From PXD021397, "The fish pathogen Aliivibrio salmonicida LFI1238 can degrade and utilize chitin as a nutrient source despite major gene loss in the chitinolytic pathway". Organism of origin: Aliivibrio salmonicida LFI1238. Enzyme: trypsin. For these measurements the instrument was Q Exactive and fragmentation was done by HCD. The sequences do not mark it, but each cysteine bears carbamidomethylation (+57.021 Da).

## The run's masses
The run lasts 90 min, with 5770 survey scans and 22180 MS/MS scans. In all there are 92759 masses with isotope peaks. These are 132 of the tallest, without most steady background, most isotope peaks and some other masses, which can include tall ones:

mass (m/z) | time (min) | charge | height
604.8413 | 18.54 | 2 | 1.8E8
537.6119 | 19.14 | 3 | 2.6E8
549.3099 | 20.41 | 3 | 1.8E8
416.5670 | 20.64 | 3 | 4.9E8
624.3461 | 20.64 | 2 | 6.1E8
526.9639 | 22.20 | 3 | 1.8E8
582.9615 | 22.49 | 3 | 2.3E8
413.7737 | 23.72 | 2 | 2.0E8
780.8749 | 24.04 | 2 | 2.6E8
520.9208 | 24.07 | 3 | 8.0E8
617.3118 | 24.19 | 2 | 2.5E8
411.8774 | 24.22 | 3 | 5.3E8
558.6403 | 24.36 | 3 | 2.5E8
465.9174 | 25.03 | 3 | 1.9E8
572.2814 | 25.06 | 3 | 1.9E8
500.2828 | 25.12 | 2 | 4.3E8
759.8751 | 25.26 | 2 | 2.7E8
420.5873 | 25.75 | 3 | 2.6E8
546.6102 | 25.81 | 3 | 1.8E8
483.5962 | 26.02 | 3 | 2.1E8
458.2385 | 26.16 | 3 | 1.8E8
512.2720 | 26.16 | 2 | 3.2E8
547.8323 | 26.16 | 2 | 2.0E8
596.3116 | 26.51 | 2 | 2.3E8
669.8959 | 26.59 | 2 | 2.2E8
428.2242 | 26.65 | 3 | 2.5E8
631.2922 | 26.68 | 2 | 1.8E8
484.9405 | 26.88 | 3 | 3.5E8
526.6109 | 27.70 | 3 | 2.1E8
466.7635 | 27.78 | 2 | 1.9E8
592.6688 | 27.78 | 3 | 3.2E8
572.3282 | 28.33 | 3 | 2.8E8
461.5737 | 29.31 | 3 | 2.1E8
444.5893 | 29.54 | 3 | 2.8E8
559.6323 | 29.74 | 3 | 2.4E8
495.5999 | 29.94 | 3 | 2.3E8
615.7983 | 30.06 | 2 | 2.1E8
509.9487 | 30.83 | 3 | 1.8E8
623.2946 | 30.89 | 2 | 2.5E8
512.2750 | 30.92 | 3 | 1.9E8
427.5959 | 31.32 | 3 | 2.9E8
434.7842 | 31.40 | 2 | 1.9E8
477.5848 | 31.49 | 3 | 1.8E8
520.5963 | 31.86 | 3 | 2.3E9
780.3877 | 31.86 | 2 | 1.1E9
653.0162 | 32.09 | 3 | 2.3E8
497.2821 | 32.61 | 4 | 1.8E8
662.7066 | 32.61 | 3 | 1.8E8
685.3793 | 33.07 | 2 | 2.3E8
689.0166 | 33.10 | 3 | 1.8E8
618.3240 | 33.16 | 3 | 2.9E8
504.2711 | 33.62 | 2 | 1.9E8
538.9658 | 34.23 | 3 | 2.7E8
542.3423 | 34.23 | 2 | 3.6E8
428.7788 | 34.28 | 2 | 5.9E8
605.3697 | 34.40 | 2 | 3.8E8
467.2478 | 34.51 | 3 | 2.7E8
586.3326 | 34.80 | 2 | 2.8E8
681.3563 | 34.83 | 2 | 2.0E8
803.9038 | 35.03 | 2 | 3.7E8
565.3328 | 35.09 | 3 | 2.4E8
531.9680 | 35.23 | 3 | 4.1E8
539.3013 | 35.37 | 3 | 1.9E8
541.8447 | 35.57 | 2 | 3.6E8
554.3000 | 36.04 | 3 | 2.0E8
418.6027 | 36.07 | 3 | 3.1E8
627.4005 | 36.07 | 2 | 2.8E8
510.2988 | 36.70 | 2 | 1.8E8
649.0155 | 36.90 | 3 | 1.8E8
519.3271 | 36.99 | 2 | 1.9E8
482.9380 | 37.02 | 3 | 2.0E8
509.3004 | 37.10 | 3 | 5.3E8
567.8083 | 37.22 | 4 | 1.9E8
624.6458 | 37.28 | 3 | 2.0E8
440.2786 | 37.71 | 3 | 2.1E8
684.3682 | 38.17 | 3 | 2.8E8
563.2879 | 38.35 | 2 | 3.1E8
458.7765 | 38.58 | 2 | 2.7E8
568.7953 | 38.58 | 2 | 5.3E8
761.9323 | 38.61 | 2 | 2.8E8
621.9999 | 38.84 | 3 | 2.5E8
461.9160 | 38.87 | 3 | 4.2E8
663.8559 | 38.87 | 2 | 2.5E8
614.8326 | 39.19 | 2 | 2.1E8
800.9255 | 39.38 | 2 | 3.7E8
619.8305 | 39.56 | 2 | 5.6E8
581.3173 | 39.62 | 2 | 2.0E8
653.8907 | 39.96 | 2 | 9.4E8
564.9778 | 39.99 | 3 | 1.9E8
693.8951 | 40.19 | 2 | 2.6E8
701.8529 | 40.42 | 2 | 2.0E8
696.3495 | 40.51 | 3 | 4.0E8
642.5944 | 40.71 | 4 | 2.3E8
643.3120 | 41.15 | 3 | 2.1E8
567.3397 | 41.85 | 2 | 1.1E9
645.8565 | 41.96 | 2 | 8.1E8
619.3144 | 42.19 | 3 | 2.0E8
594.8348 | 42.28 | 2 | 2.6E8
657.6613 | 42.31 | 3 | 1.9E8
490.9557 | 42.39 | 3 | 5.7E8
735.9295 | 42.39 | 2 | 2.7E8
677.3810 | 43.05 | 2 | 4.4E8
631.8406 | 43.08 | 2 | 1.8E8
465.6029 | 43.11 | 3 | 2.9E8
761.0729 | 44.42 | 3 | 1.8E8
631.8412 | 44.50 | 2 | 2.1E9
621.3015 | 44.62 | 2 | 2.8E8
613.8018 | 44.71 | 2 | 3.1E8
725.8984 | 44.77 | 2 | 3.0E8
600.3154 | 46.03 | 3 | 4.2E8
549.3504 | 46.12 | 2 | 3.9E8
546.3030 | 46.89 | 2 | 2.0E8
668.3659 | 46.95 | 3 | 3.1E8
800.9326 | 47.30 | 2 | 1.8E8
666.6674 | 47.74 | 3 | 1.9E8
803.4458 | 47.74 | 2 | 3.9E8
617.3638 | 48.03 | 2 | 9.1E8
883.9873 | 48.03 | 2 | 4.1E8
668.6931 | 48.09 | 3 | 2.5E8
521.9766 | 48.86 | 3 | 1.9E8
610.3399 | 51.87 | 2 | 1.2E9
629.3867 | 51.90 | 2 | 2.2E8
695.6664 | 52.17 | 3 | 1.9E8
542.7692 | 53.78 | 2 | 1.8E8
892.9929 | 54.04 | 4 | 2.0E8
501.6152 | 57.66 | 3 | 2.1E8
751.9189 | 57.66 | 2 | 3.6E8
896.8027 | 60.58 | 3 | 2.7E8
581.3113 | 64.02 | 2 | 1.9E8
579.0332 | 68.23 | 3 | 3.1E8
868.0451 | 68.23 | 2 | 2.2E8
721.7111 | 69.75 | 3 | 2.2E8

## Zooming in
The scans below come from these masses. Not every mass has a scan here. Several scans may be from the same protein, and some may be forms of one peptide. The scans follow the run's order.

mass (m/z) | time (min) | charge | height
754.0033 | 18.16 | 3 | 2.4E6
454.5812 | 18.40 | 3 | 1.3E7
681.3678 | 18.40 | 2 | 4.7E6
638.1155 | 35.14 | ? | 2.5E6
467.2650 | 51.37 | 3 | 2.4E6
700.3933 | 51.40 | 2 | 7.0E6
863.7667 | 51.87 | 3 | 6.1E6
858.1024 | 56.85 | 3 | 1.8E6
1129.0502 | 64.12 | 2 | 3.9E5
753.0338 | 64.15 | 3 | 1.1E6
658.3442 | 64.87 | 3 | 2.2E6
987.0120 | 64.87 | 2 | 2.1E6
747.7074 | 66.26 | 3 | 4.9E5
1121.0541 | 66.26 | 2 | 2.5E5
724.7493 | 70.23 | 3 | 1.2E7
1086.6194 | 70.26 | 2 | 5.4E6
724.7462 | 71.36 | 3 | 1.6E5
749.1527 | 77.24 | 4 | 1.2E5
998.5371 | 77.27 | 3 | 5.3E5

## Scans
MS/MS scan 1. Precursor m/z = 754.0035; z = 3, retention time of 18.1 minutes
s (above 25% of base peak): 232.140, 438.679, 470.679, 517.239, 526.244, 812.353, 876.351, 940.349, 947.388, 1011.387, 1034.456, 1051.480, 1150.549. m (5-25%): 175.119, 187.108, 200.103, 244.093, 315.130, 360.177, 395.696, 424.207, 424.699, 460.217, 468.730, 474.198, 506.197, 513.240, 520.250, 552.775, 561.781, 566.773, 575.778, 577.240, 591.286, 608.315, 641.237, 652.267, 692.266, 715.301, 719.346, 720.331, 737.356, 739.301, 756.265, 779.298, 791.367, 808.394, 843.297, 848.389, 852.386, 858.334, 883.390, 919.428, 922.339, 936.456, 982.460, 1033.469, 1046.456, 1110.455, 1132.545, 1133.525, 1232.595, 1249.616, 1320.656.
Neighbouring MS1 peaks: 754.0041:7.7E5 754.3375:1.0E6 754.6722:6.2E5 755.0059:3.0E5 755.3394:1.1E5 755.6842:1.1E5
Matched peaks: y8-CH4SO+ (876.351) | b11-H2O++ (517.239) | b11++ (526.244) | y8+ (940.349) | y8++ (470.679) | b11+ (1051.480) | b11-NH3+ (1034.456) | y2+ (232.140) | y9-CH4SO+ (947.388) | b12+ (1150.549) | y8-CH4SO++ (438.679) | y9+ (1011.387) | b7-NH3+ (720.331) | internal-AGAD (315.130) | y9++ (506.197) | y7+ (843.297) | b8-NH3+ (791.367) | b12-NH3+ (1133.525) | b11-H2O+ (1033.469) | internal-GAD (244.093) | b9-NH3+ (848.389) | b12++ (575.778) | y7-CH4SO+ (779.298) | y10-CH4SO+ (1046.456) | b8+ (808.394) | y10+ (1110.455) | y5-CH4SO+ (577.240) | b7+ (737.356) | b12-H2O++ (566.773) | y5+ (641.237) | b6-NH3+ (591.286) | b10+ (936.456) | b10-NH3+ (919.428) | b9-NH3++ (424.699) | b2+ (200.103) | b8-H2O++ (395.696) | y6-CH4SO+ (692.266) | b5-NH3+ (520.250) | b13+ (1249.616) | b9-H2O++ (424.207) | y9-CH4SO++ (474.198) | y6+ (756.265) | b14+ (1320.656) | b13-NH3+ (1232.595) | b7-H2O+ (719.346) | y1+ (175.119) | b6+ (608.315) | b12-H2O+ (1132.545) | b7-H2O++ (360.177) | y8-H2O+ (922.339) | b10++ (468.730) | b10-NH3++ (460.217)
Assignment: QALSHAEAGADVVAPSDM(ox)M(ox)DGR
Certainty: very strong, 99%
Protein: Delta-aminolevulinic acid dehydratase (hemB, B6EHB2)

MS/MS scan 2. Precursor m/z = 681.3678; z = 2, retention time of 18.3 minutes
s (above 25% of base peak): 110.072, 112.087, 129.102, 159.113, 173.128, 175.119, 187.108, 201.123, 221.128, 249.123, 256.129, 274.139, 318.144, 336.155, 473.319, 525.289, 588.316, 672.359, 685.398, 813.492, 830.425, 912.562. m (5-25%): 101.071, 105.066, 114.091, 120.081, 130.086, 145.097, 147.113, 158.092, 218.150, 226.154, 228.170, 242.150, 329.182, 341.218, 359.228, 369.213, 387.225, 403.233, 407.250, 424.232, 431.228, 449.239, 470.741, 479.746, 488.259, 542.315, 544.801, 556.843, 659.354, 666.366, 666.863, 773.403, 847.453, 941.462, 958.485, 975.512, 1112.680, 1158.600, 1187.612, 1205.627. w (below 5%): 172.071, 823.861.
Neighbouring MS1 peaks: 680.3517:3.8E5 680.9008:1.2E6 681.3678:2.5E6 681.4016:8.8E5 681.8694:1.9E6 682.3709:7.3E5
Matched peaks: a2+ (159.113) | y1+ (175.119) | b3+ (274.139) | b2+ (187.108) | internal-SI-CO (173.128) | b3-H2O+ (256.129) | y7-NH3+ (830.425) | precursor-H2O++ (672.359) | y10++ (588.316) | internal-SI (201.123) | y4-NH3+ (525.289) | Imm-R-NH3 (112.087) | y8-NH3+ (958.485) | Imm-Q (101.071) | b4-H2O+ (369.213) | Imm-F (120.081) | y8++ (488.259) | y9++ (544.801) | y10-NH3+ (1158.600) | y7+ (847.453) | y4+ (542.315) | y6-NH3+ (773.403) | y8+ (975.512) | b11+ (1187.612) | y8-NH3++ (479.746) | internal-SIQ (329.182) | a4+ (359.228) | b4+ (387.225) | internal-IQ (242.150) | y7++ (424.232) | y1-NH3+ (158.092)
Assignment: SVSIQGTFPNRR
Certainty: very strong, 99%
Protein: Delta-aminolevulinic acid dehydratase (hemB, B6EHB2)
Probably co-isolated: TFSIVKPDAVKR [z=2] - b2+ (249.123) | b3+ (336.155) | b4+ (449.239) | y4+ (473.319) | y6+ (685.398) | y7+ (813.492) | y8+ (912.562) | y10+ (1112.680)

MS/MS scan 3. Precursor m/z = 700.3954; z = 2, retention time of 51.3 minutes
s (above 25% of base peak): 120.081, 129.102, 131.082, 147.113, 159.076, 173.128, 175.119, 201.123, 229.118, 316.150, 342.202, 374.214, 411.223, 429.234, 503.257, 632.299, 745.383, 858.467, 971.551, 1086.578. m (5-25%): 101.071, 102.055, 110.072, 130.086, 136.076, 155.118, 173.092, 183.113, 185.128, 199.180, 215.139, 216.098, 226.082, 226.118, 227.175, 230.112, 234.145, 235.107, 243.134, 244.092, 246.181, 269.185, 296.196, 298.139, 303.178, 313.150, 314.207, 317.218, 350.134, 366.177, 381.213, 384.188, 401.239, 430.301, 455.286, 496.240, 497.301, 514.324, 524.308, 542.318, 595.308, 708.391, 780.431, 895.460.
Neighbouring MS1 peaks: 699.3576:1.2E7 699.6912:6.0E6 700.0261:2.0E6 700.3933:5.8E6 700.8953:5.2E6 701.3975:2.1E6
Matched peaks: y6+ (745.383) | b2+ (201.123) | y7+ (858.467) | y5+ (632.299) | internal-ID (229.118) | internal-SID (316.150) | a2+ (173.128) | internal-IDL (342.202) | y1+ (175.119) | b4-H2O+ (411.223) | b4+ (429.234) | y4+ (503.257) | y9+ (1086.578) | y8+ (971.551) | y3+ (374.214) | internal-LL (227.175) | internal-LL-CO (199.180) | b3-H2O+ (296.196) | b5-H2O+ (524.308) | b2-H2O+ (183.113) | Imm-Q (101.071) | internal-LE (243.134) | b5+ (542.318) | Imm-E (102.055) | internal-LE-CO (215.139) | y2+ (303.178) | a5+ (514.324) | b3+ (314.207) | internal-IDLL (455.286) | internal-SID-H2O (298.139) | a4+ (401.239)
Assignment: LSIDLLLEEAQR
Certainty: very strong, 99%
Protein: Delta-aminolevulinic acid dehydratase (hemB, B6EHB2)
Probably co-isolated: FDKFSTTFGQDILVDFSK [z=3] - y1+ (147.113) | y2+ (234.145) | y3+ (381.213) | y4+ (496.240) | y5+ (595.308) | y6+ (708.391)

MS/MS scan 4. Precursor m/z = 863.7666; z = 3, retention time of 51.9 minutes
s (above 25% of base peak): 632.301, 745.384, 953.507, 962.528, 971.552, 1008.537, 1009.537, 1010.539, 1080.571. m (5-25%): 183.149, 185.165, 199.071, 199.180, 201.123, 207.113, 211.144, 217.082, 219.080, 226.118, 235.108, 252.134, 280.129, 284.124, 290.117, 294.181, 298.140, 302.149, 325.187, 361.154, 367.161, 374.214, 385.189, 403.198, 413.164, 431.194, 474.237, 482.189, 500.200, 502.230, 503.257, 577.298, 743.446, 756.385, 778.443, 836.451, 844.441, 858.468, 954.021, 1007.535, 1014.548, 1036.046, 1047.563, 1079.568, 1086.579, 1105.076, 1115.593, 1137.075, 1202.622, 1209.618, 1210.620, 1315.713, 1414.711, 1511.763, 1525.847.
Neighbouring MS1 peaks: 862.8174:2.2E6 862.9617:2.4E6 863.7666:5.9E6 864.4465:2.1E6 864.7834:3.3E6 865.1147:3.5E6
Matched peaks: y17++ (962.528) | y6+ (745.384) | y8+ (971.552) | y5+ (632.301) | y7+ (858.468) | y3+ (374.214) | b2-H2O+ (199.071) | y19++ (1079.568) | y4+ (503.257) | b3-H2O+ (298.140) | y13++ (778.443) | y9+ (1086.579) | y19-CH4SO++ (1047.563) | y20-CH4SO++ (1105.076) | b5-H2O+ (500.200) | internal-LS (201.123) | b4-H2O+ (413.164) | y17-NH3++ (954.021) | b2+ (217.082) | y20++ (1137.075) | y4++ (252.134) | y18++ (1036.046)
Assignment: ESVDSM(ox)PGVDRLSIDLLLEEAQR as its M+1 isotope
Certainty: very strong, 99%
Protein: Delta-aminolevulinic acid dehydratase (hemB, B6EHB2)

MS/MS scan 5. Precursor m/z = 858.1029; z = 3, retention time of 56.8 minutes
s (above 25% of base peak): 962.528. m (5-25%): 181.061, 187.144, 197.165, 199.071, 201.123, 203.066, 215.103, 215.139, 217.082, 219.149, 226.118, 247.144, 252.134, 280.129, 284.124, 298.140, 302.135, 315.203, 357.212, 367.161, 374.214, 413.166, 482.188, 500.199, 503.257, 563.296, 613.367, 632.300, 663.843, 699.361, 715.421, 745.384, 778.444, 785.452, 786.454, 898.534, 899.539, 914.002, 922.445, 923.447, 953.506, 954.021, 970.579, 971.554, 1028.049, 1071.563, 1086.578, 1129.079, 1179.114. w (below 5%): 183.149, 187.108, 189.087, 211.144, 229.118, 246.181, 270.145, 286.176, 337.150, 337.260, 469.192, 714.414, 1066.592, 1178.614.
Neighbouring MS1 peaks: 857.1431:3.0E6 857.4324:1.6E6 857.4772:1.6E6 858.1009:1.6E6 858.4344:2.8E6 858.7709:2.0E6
Compared with scan 3, the neutral mass is about 1172.51 Da heavier. Shared peaks include scan 3's y3+, y4+, y5+, y6+, y8+ and y9+.
Matched peaks: y17++ (962.528) | y6+ (745.384) | y8+ (971.554) | y20++ (1129.079) | y5+ (632.300) | y19++ (1071.563) | b5-H2O+ (500.199) | b3-H2O+ (298.140) | b2-H2O+ (199.071) | y4+ (503.257) | y3+ (374.214) | y13++ (778.444) | y18++ (1028.049) | b2+ (217.082) | internal-SVD (302.135) | internal-SVD-H2O (284.124) | y17-NH3++ (954.021) | y9+ (1086.578) | internal-DS (203.066) | b4-H2O+ (413.166) | y21++ M+1 (1179.114) | y4++ (252.134) | internal-LS (201.123) | y16++ (914.002) | internal-VD (215.103) | a2+ (189.087) | internal-ID (229.118) | internal-SV (187.108) | y21++ (1178.614)
Assignment: ESVDSMPGVDRLSIDLLLEEAQR
Certainty: very strong, 99%
Protein: Delta-aminolevulinic acid dehydratase (hemB, B6EHB2)

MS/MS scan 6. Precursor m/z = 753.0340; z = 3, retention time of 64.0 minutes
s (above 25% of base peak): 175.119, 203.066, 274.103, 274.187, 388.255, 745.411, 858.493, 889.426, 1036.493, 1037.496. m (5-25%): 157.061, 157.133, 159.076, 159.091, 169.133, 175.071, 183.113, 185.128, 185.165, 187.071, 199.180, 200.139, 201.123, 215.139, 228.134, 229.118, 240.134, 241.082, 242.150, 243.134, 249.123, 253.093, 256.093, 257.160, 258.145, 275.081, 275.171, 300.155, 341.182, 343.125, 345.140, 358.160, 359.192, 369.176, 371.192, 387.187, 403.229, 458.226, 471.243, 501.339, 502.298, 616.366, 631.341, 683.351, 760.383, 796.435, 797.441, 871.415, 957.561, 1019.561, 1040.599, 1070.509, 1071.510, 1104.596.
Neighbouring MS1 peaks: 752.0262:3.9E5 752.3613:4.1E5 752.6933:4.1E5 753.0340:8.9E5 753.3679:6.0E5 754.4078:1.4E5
Matched peaks: b3+ (274.103) | b2+ (203.066) | y7+ (858.493) | y6+ (745.411) | y3+ (388.255) | y8+ (957.561) | y2-NH3+ (258.145) | internal-DAL (300.155) | y5+ (616.366) | b4+ (387.187) | y2+ (275.171) | internal-IED (358.160) | y4+ (501.339) | y2-H2O+ (257.160) | b3-H2O+ (256.093) | b5+ (458.226) | y9+ (1104.596) | internal-DALA (371.192) | a2+ (175.071) | a4+ (359.192) | y9-CH4SO+ (1040.599) | b4-H2O+ (369.176) | internal-IEDI (471.243)
Assignment: SDALASDSATSFM(ox)VIEDILQK
Certainty: very strong, 99%
Protein: N-acylneuraminate cytidylyltransferase (neuA, B6EHC0)

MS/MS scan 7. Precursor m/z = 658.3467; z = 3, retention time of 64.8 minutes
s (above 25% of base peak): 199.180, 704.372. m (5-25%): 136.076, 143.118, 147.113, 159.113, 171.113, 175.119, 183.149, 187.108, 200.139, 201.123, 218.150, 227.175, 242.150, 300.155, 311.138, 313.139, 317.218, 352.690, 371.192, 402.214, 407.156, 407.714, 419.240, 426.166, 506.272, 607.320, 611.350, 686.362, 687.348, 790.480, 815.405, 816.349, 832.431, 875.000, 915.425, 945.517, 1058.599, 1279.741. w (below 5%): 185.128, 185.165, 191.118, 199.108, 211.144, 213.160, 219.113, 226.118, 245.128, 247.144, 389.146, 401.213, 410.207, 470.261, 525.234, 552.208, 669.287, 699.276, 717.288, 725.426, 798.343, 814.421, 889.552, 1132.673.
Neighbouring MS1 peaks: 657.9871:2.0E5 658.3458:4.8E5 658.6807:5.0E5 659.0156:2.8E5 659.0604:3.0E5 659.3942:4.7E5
Matched peaks: y6+ (704.372) | internal-LL-CO (199.180) | y7+ (832.431) | internal-LL (227.175) | y1+ (175.119) | Imm-Y (136.076) | b7+ (816.349) | y5+ (607.320) | y4+ (506.272) | y7-NH3+ (815.405) | y3-NH3+ (402.214) | y3+ (419.240) | internal-LQ (242.150) | y8+ (945.517) | y6++ (352.690) | y7-H2O++ (407.714) | internal-PT-CO (171.113) | b2+ (187.108) | internal-FDY (426.166) | internal-SGFD (407.156) | y6-H2O+ (686.362) | b8+ (915.425) | y6-NH3+ (687.348) | internal-YF (311.138) | a2+ (159.113) | y9+ (1058.599) | b3-H2O+ (226.118) | b7-H2O+ (798.343) | internal-VL (213.160) | y7-H2O+ (814.421) | internal-FV (247.144) | internal-YFV (410.207) | internal-VL-CO (185.165) | y4-NH3++ (245.128) | b6+ (669.287) | internal-DYFV (525.234) | internal-PT (199.108)
Assignment: VSGFDYFVLLQPTSPFR
Certainty: very strong, 99%
Protein: N-acylneuraminate cytidylyltransferase (neuA, B6EHC0)

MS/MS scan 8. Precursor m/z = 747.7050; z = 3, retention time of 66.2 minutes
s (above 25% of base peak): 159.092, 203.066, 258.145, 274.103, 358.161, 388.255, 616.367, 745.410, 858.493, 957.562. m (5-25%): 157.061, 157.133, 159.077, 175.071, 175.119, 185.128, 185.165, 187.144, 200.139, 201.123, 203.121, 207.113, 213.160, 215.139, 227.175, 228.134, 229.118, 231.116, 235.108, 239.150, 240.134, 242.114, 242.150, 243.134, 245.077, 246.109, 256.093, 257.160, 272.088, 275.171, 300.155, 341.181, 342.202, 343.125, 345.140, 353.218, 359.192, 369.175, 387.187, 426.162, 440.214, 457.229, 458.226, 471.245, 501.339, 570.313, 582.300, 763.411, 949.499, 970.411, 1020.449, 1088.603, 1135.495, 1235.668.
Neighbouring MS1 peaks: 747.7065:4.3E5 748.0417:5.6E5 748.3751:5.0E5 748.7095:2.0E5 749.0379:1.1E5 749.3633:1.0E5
Against scan 6, the neutral mass is about 15.99 Da lighter. Recurring here: scan 6's b5+, y2+, y3+, y4+, y5+, y6+, y7+ and y8+. Moved by the same mass: that scan's y9+ to 1088.603.
Matched peaks: b3+ (274.103) | y7+ (858.493) | b2+ (203.066) | y6+ (745.410) | internal-IED (358.161) | y8+ (957.562) | y2-NH3+ (258.145) | y3+ (388.255) | y5+ (616.367) | y2+ (275.171) | y4+ (501.339) | internal-DI-CO (201.123) | internal-VI-CO (185.165) | y2-H2O+ (257.160) | b4+ (387.187) | y9+ (1088.603) | internal-DI (229.118) | internal-LQ (242.150) | internal-AL (185.128) | b5+ (458.226) | internal-IE (243.134) | internal-IEDI (471.245) | internal-IE-CO (215.139) | b3-H2O+ (256.093) | internal-AL-CO (157.133) | internal-MV-CO (203.121) | a4+ (359.192) | a2+ (175.071) | internal-ED (245.077) | internal-VI (213.160) | internal-SF-CO (207.113) | internal-VIED (457.229) | b5-H2O+ (440.214) | y10+ (1235.668) | internal-DAL (300.155) | internal-SF (235.108) | internal-VIE (342.202) | internal-AS (159.077) | b12-H2O+ (1135.495) | internal-MV (231.116) | b4-H2O+ (369.175) | a3+ (246.109) | internal-IL (227.175)
Assignment: SDALASDSATSFMVIEDILQK
Certainty: very strong, 99%
Protein: N-acylneuraminate cytidylyltransferase (neuA, B6EHC0)

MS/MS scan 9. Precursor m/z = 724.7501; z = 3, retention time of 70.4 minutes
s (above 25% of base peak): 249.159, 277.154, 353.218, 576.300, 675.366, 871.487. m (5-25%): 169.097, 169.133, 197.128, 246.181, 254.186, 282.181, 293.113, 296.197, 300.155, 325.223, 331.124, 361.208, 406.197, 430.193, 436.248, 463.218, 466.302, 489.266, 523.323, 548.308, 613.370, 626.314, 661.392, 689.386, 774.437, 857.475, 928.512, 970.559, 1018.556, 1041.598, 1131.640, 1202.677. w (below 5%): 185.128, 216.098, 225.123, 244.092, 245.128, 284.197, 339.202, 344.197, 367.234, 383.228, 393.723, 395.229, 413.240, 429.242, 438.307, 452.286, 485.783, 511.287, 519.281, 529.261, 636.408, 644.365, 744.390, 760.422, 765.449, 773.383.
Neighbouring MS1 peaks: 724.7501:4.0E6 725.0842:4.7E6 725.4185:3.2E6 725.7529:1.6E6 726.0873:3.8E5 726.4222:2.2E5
Matched peaks: y8+ (871.487) | a2+ (249.159) | b5+ (576.300) | y6+ (675.366) | b2+ (277.154) | internal-PAIA (353.218) | internal-PV (197.128) | internal-PV-CO (169.133) | internal-PVVSQD (626.314) | internal-IPA (282.181) | y9+ (1018.556) | b6+ (689.386) | b8+ (857.475) | y8++ (436.248) | y2+ (246.181) | b3+ (406.197) | internal-PA (169.097) | internal-PAIAL (466.302) | internal-VSQD (430.193) | y7+ (774.437) | internal-PVV (296.197) | internal-SQD (331.124) | b10+ (1041.598) | internal-YE (293.113) | y10+ (1131.640) | y11+ (1202.677) | a6+ (661.392) | a5+ (548.308) | b9+ (970.559) | internal-ELG (300.155) | y3+ (361.208) | y4+ (489.266) | internal-PAIALF (613.370) | internal-YELG (463.218) | internal-AI (185.128) | internal-PVVS (383.228) | internal-ELGI (413.240) | internal-LGI (284.197) | internal-FP (245.128) | internal-SQ (216.098) | internal-PVVSQ (511.287) | internal-QD (244.092) | internal-FPV (344.197) | b4+ (519.281) | internal-GIPA (339.202)
Assignment: LYELGIPAIALFPVVSQDVK
Certainty: very strong, 99%
Protein: Delta-aminolevulinic acid dehydratase (hemB, B6EHB2)

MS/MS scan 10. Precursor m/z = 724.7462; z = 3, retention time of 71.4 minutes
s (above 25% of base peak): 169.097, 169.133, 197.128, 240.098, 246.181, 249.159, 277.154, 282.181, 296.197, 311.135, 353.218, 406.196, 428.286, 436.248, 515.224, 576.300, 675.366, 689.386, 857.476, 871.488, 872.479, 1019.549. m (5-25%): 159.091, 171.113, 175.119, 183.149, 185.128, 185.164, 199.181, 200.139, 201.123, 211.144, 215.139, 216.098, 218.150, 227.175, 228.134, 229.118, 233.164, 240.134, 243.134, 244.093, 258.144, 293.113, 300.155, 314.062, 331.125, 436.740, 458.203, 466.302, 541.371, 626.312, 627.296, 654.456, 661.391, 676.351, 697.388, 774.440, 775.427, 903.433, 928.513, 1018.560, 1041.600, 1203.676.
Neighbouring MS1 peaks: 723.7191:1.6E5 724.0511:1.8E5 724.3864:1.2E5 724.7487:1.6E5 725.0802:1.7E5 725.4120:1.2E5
The same precursor as scan 9. Shared peaks include that scan's b8+, b10+, y2+, y6+, y7+, y8+, y8++ and y9+.
Matched peaks: y8+ (871.488) | a2+ (249.159) | internal-IPA (282.181) | b5+ (576.300) | b2+ (277.154) | internal-PAIA (353.218) | b6+ (689.386) | y2+ (246.181) | b3+ (406.196) | b8+ (857.476) | y6+ (675.366) | internal-PVV (296.197) | y8++ (436.248) | internal-PAIAL (466.302) | y9+ (1018.560) | internal-PVVSQD (626.312) | internal-ELG (300.155) | internal-SQD (331.125) | a6+ (661.391) | y7+ (774.440) | b10+ (1041.600)
Assignment: LYELGIPAIALFPVVSQDVK
Certainty: very strong, 99%
Protein: Delta-aminolevulinic acid dehydratase (hemB, B6EHB2)

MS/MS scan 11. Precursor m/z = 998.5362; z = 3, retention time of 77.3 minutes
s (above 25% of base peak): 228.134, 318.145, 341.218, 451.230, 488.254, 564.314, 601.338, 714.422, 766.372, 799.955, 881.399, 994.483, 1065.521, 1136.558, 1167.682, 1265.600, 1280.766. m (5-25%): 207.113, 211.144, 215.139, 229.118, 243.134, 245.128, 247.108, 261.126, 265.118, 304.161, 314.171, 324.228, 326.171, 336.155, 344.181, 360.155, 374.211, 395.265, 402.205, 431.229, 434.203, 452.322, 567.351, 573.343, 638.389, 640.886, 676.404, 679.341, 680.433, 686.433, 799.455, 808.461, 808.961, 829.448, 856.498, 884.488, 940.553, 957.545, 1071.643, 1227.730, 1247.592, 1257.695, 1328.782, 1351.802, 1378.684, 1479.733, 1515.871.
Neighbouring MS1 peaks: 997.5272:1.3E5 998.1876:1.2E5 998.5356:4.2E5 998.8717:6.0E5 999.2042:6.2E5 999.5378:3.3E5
Matched peaks: y7+ (881.399) | y8+ (994.483) | y6+ (766.372) | y9+ (1065.521) | y4+ (564.314) | y11+ (1265.600) | y10+ (1136.558) | y3+ (451.230) | b5+ (601.338) | b2+ (228.134) | internal-AYT-H2O (318.145) | b4+ (488.254) | b3+ (341.218) | b6+ (714.422) | b11+ (1280.766) | b10+ (1167.682) | b14-H2O++ M+1 (799.955) | internal-TIE-H2O (326.171) | internal-PL (211.144) | b12+ (1351.802) | internal-TI (215.139) | b14-H2O++ (799.455) | b12++ (676.404) | y12+ (1378.684) | internal-LM(ox) (261.126) | y5+ (679.341) | internal-ILM(ox) (374.211) | y2+ (304.161) | b7+ (829.448) | y11-H2O+ (1247.592) | internal-IE (243.134) | b11++ (640.886) | internal-PLI (324.228) | internal-YT-H2O (247.108) | y13+ (1479.733) | b14++ M+1 (808.961) | internal-IEA (314.171) | internal-TIE (344.181) | b8+ (957.545) | internal-AYT (336.155) | y3-NH3+ (434.203) | internal-PLIA (395.265) | a5+ (573.343) | internal-KPLI (452.322) | b14++ (808.461) | internal-LD (229.118) | internal-YT (265.118)
Assignment: NILM(ox)LLDKPLIAYTIEAAIDSDIFER
Certainty: very strong, 99%
Protein: N-acylneuraminate cytidylyltransferase (neuA, B6EHC0)

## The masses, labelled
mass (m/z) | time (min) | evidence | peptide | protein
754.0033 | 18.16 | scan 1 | QALSHAEAGADVVAPSDM(ox)M(ox)DGR | hemB
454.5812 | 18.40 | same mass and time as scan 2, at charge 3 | SVSIQGTFPNRR | hemB
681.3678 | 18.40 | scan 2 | SVSIQGTFPNRR | hemB
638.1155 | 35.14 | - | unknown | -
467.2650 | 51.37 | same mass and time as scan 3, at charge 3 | LSIDLLLEEAQR | hemB
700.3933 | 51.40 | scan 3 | LSIDLLLEEAQR | hemB
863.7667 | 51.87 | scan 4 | ESVDSM(ox)PGVDRLSIDLLLEEAQR as its M+1 isotope | hemB
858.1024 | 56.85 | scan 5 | ESVDSMPGVDRLSIDLLLEEAQR | hemB
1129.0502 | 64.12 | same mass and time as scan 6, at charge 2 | SDALASDSATSFM(ox)VIEDILQK | neuA
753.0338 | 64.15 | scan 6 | SDALASDSATSFM(ox)VIEDILQK | neuA
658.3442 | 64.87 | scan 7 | VSGFDYFVLLQPTSPFR | neuA
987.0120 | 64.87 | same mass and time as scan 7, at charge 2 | VSGFDYFVLLQPTSPFR | neuA
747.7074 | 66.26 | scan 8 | SDALASDSATSFMVIEDILQK | neuA
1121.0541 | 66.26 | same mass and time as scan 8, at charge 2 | SDALASDSATSFMVIEDILQK | neuA
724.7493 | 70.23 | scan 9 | LYELGIPAIALFPVVSQDVK | hemB
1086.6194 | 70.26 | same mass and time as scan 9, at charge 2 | LYELGIPAIALFPVVSQDVK | hemB
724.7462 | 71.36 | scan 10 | LYELGIPAIALFPVVSQDVK | hemB
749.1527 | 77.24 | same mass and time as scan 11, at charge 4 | NILM(ox)LLDKPLIAYTIEAAIDSDIFER | neuA
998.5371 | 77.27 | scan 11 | NILM(ox)LLDKPLIAYTIEAAIDSDIFER | neuA

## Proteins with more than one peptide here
- Scans 1, 2, 3, 4, 5, 9 and 10: 5 peptides of Delta-aminolevulinic acid dehydratase (hemB, B6EHB2). These scans cover residues 2-13, 51-93 and 159-180 of its 338 residues.
- Scans 6, 7, 8 and 11: 3 peptides of N-acylneuraminate cytidylyltransferase (neuA, B6EHC0). These scans cover residues 22-47 and 72-109 of its 417 residues.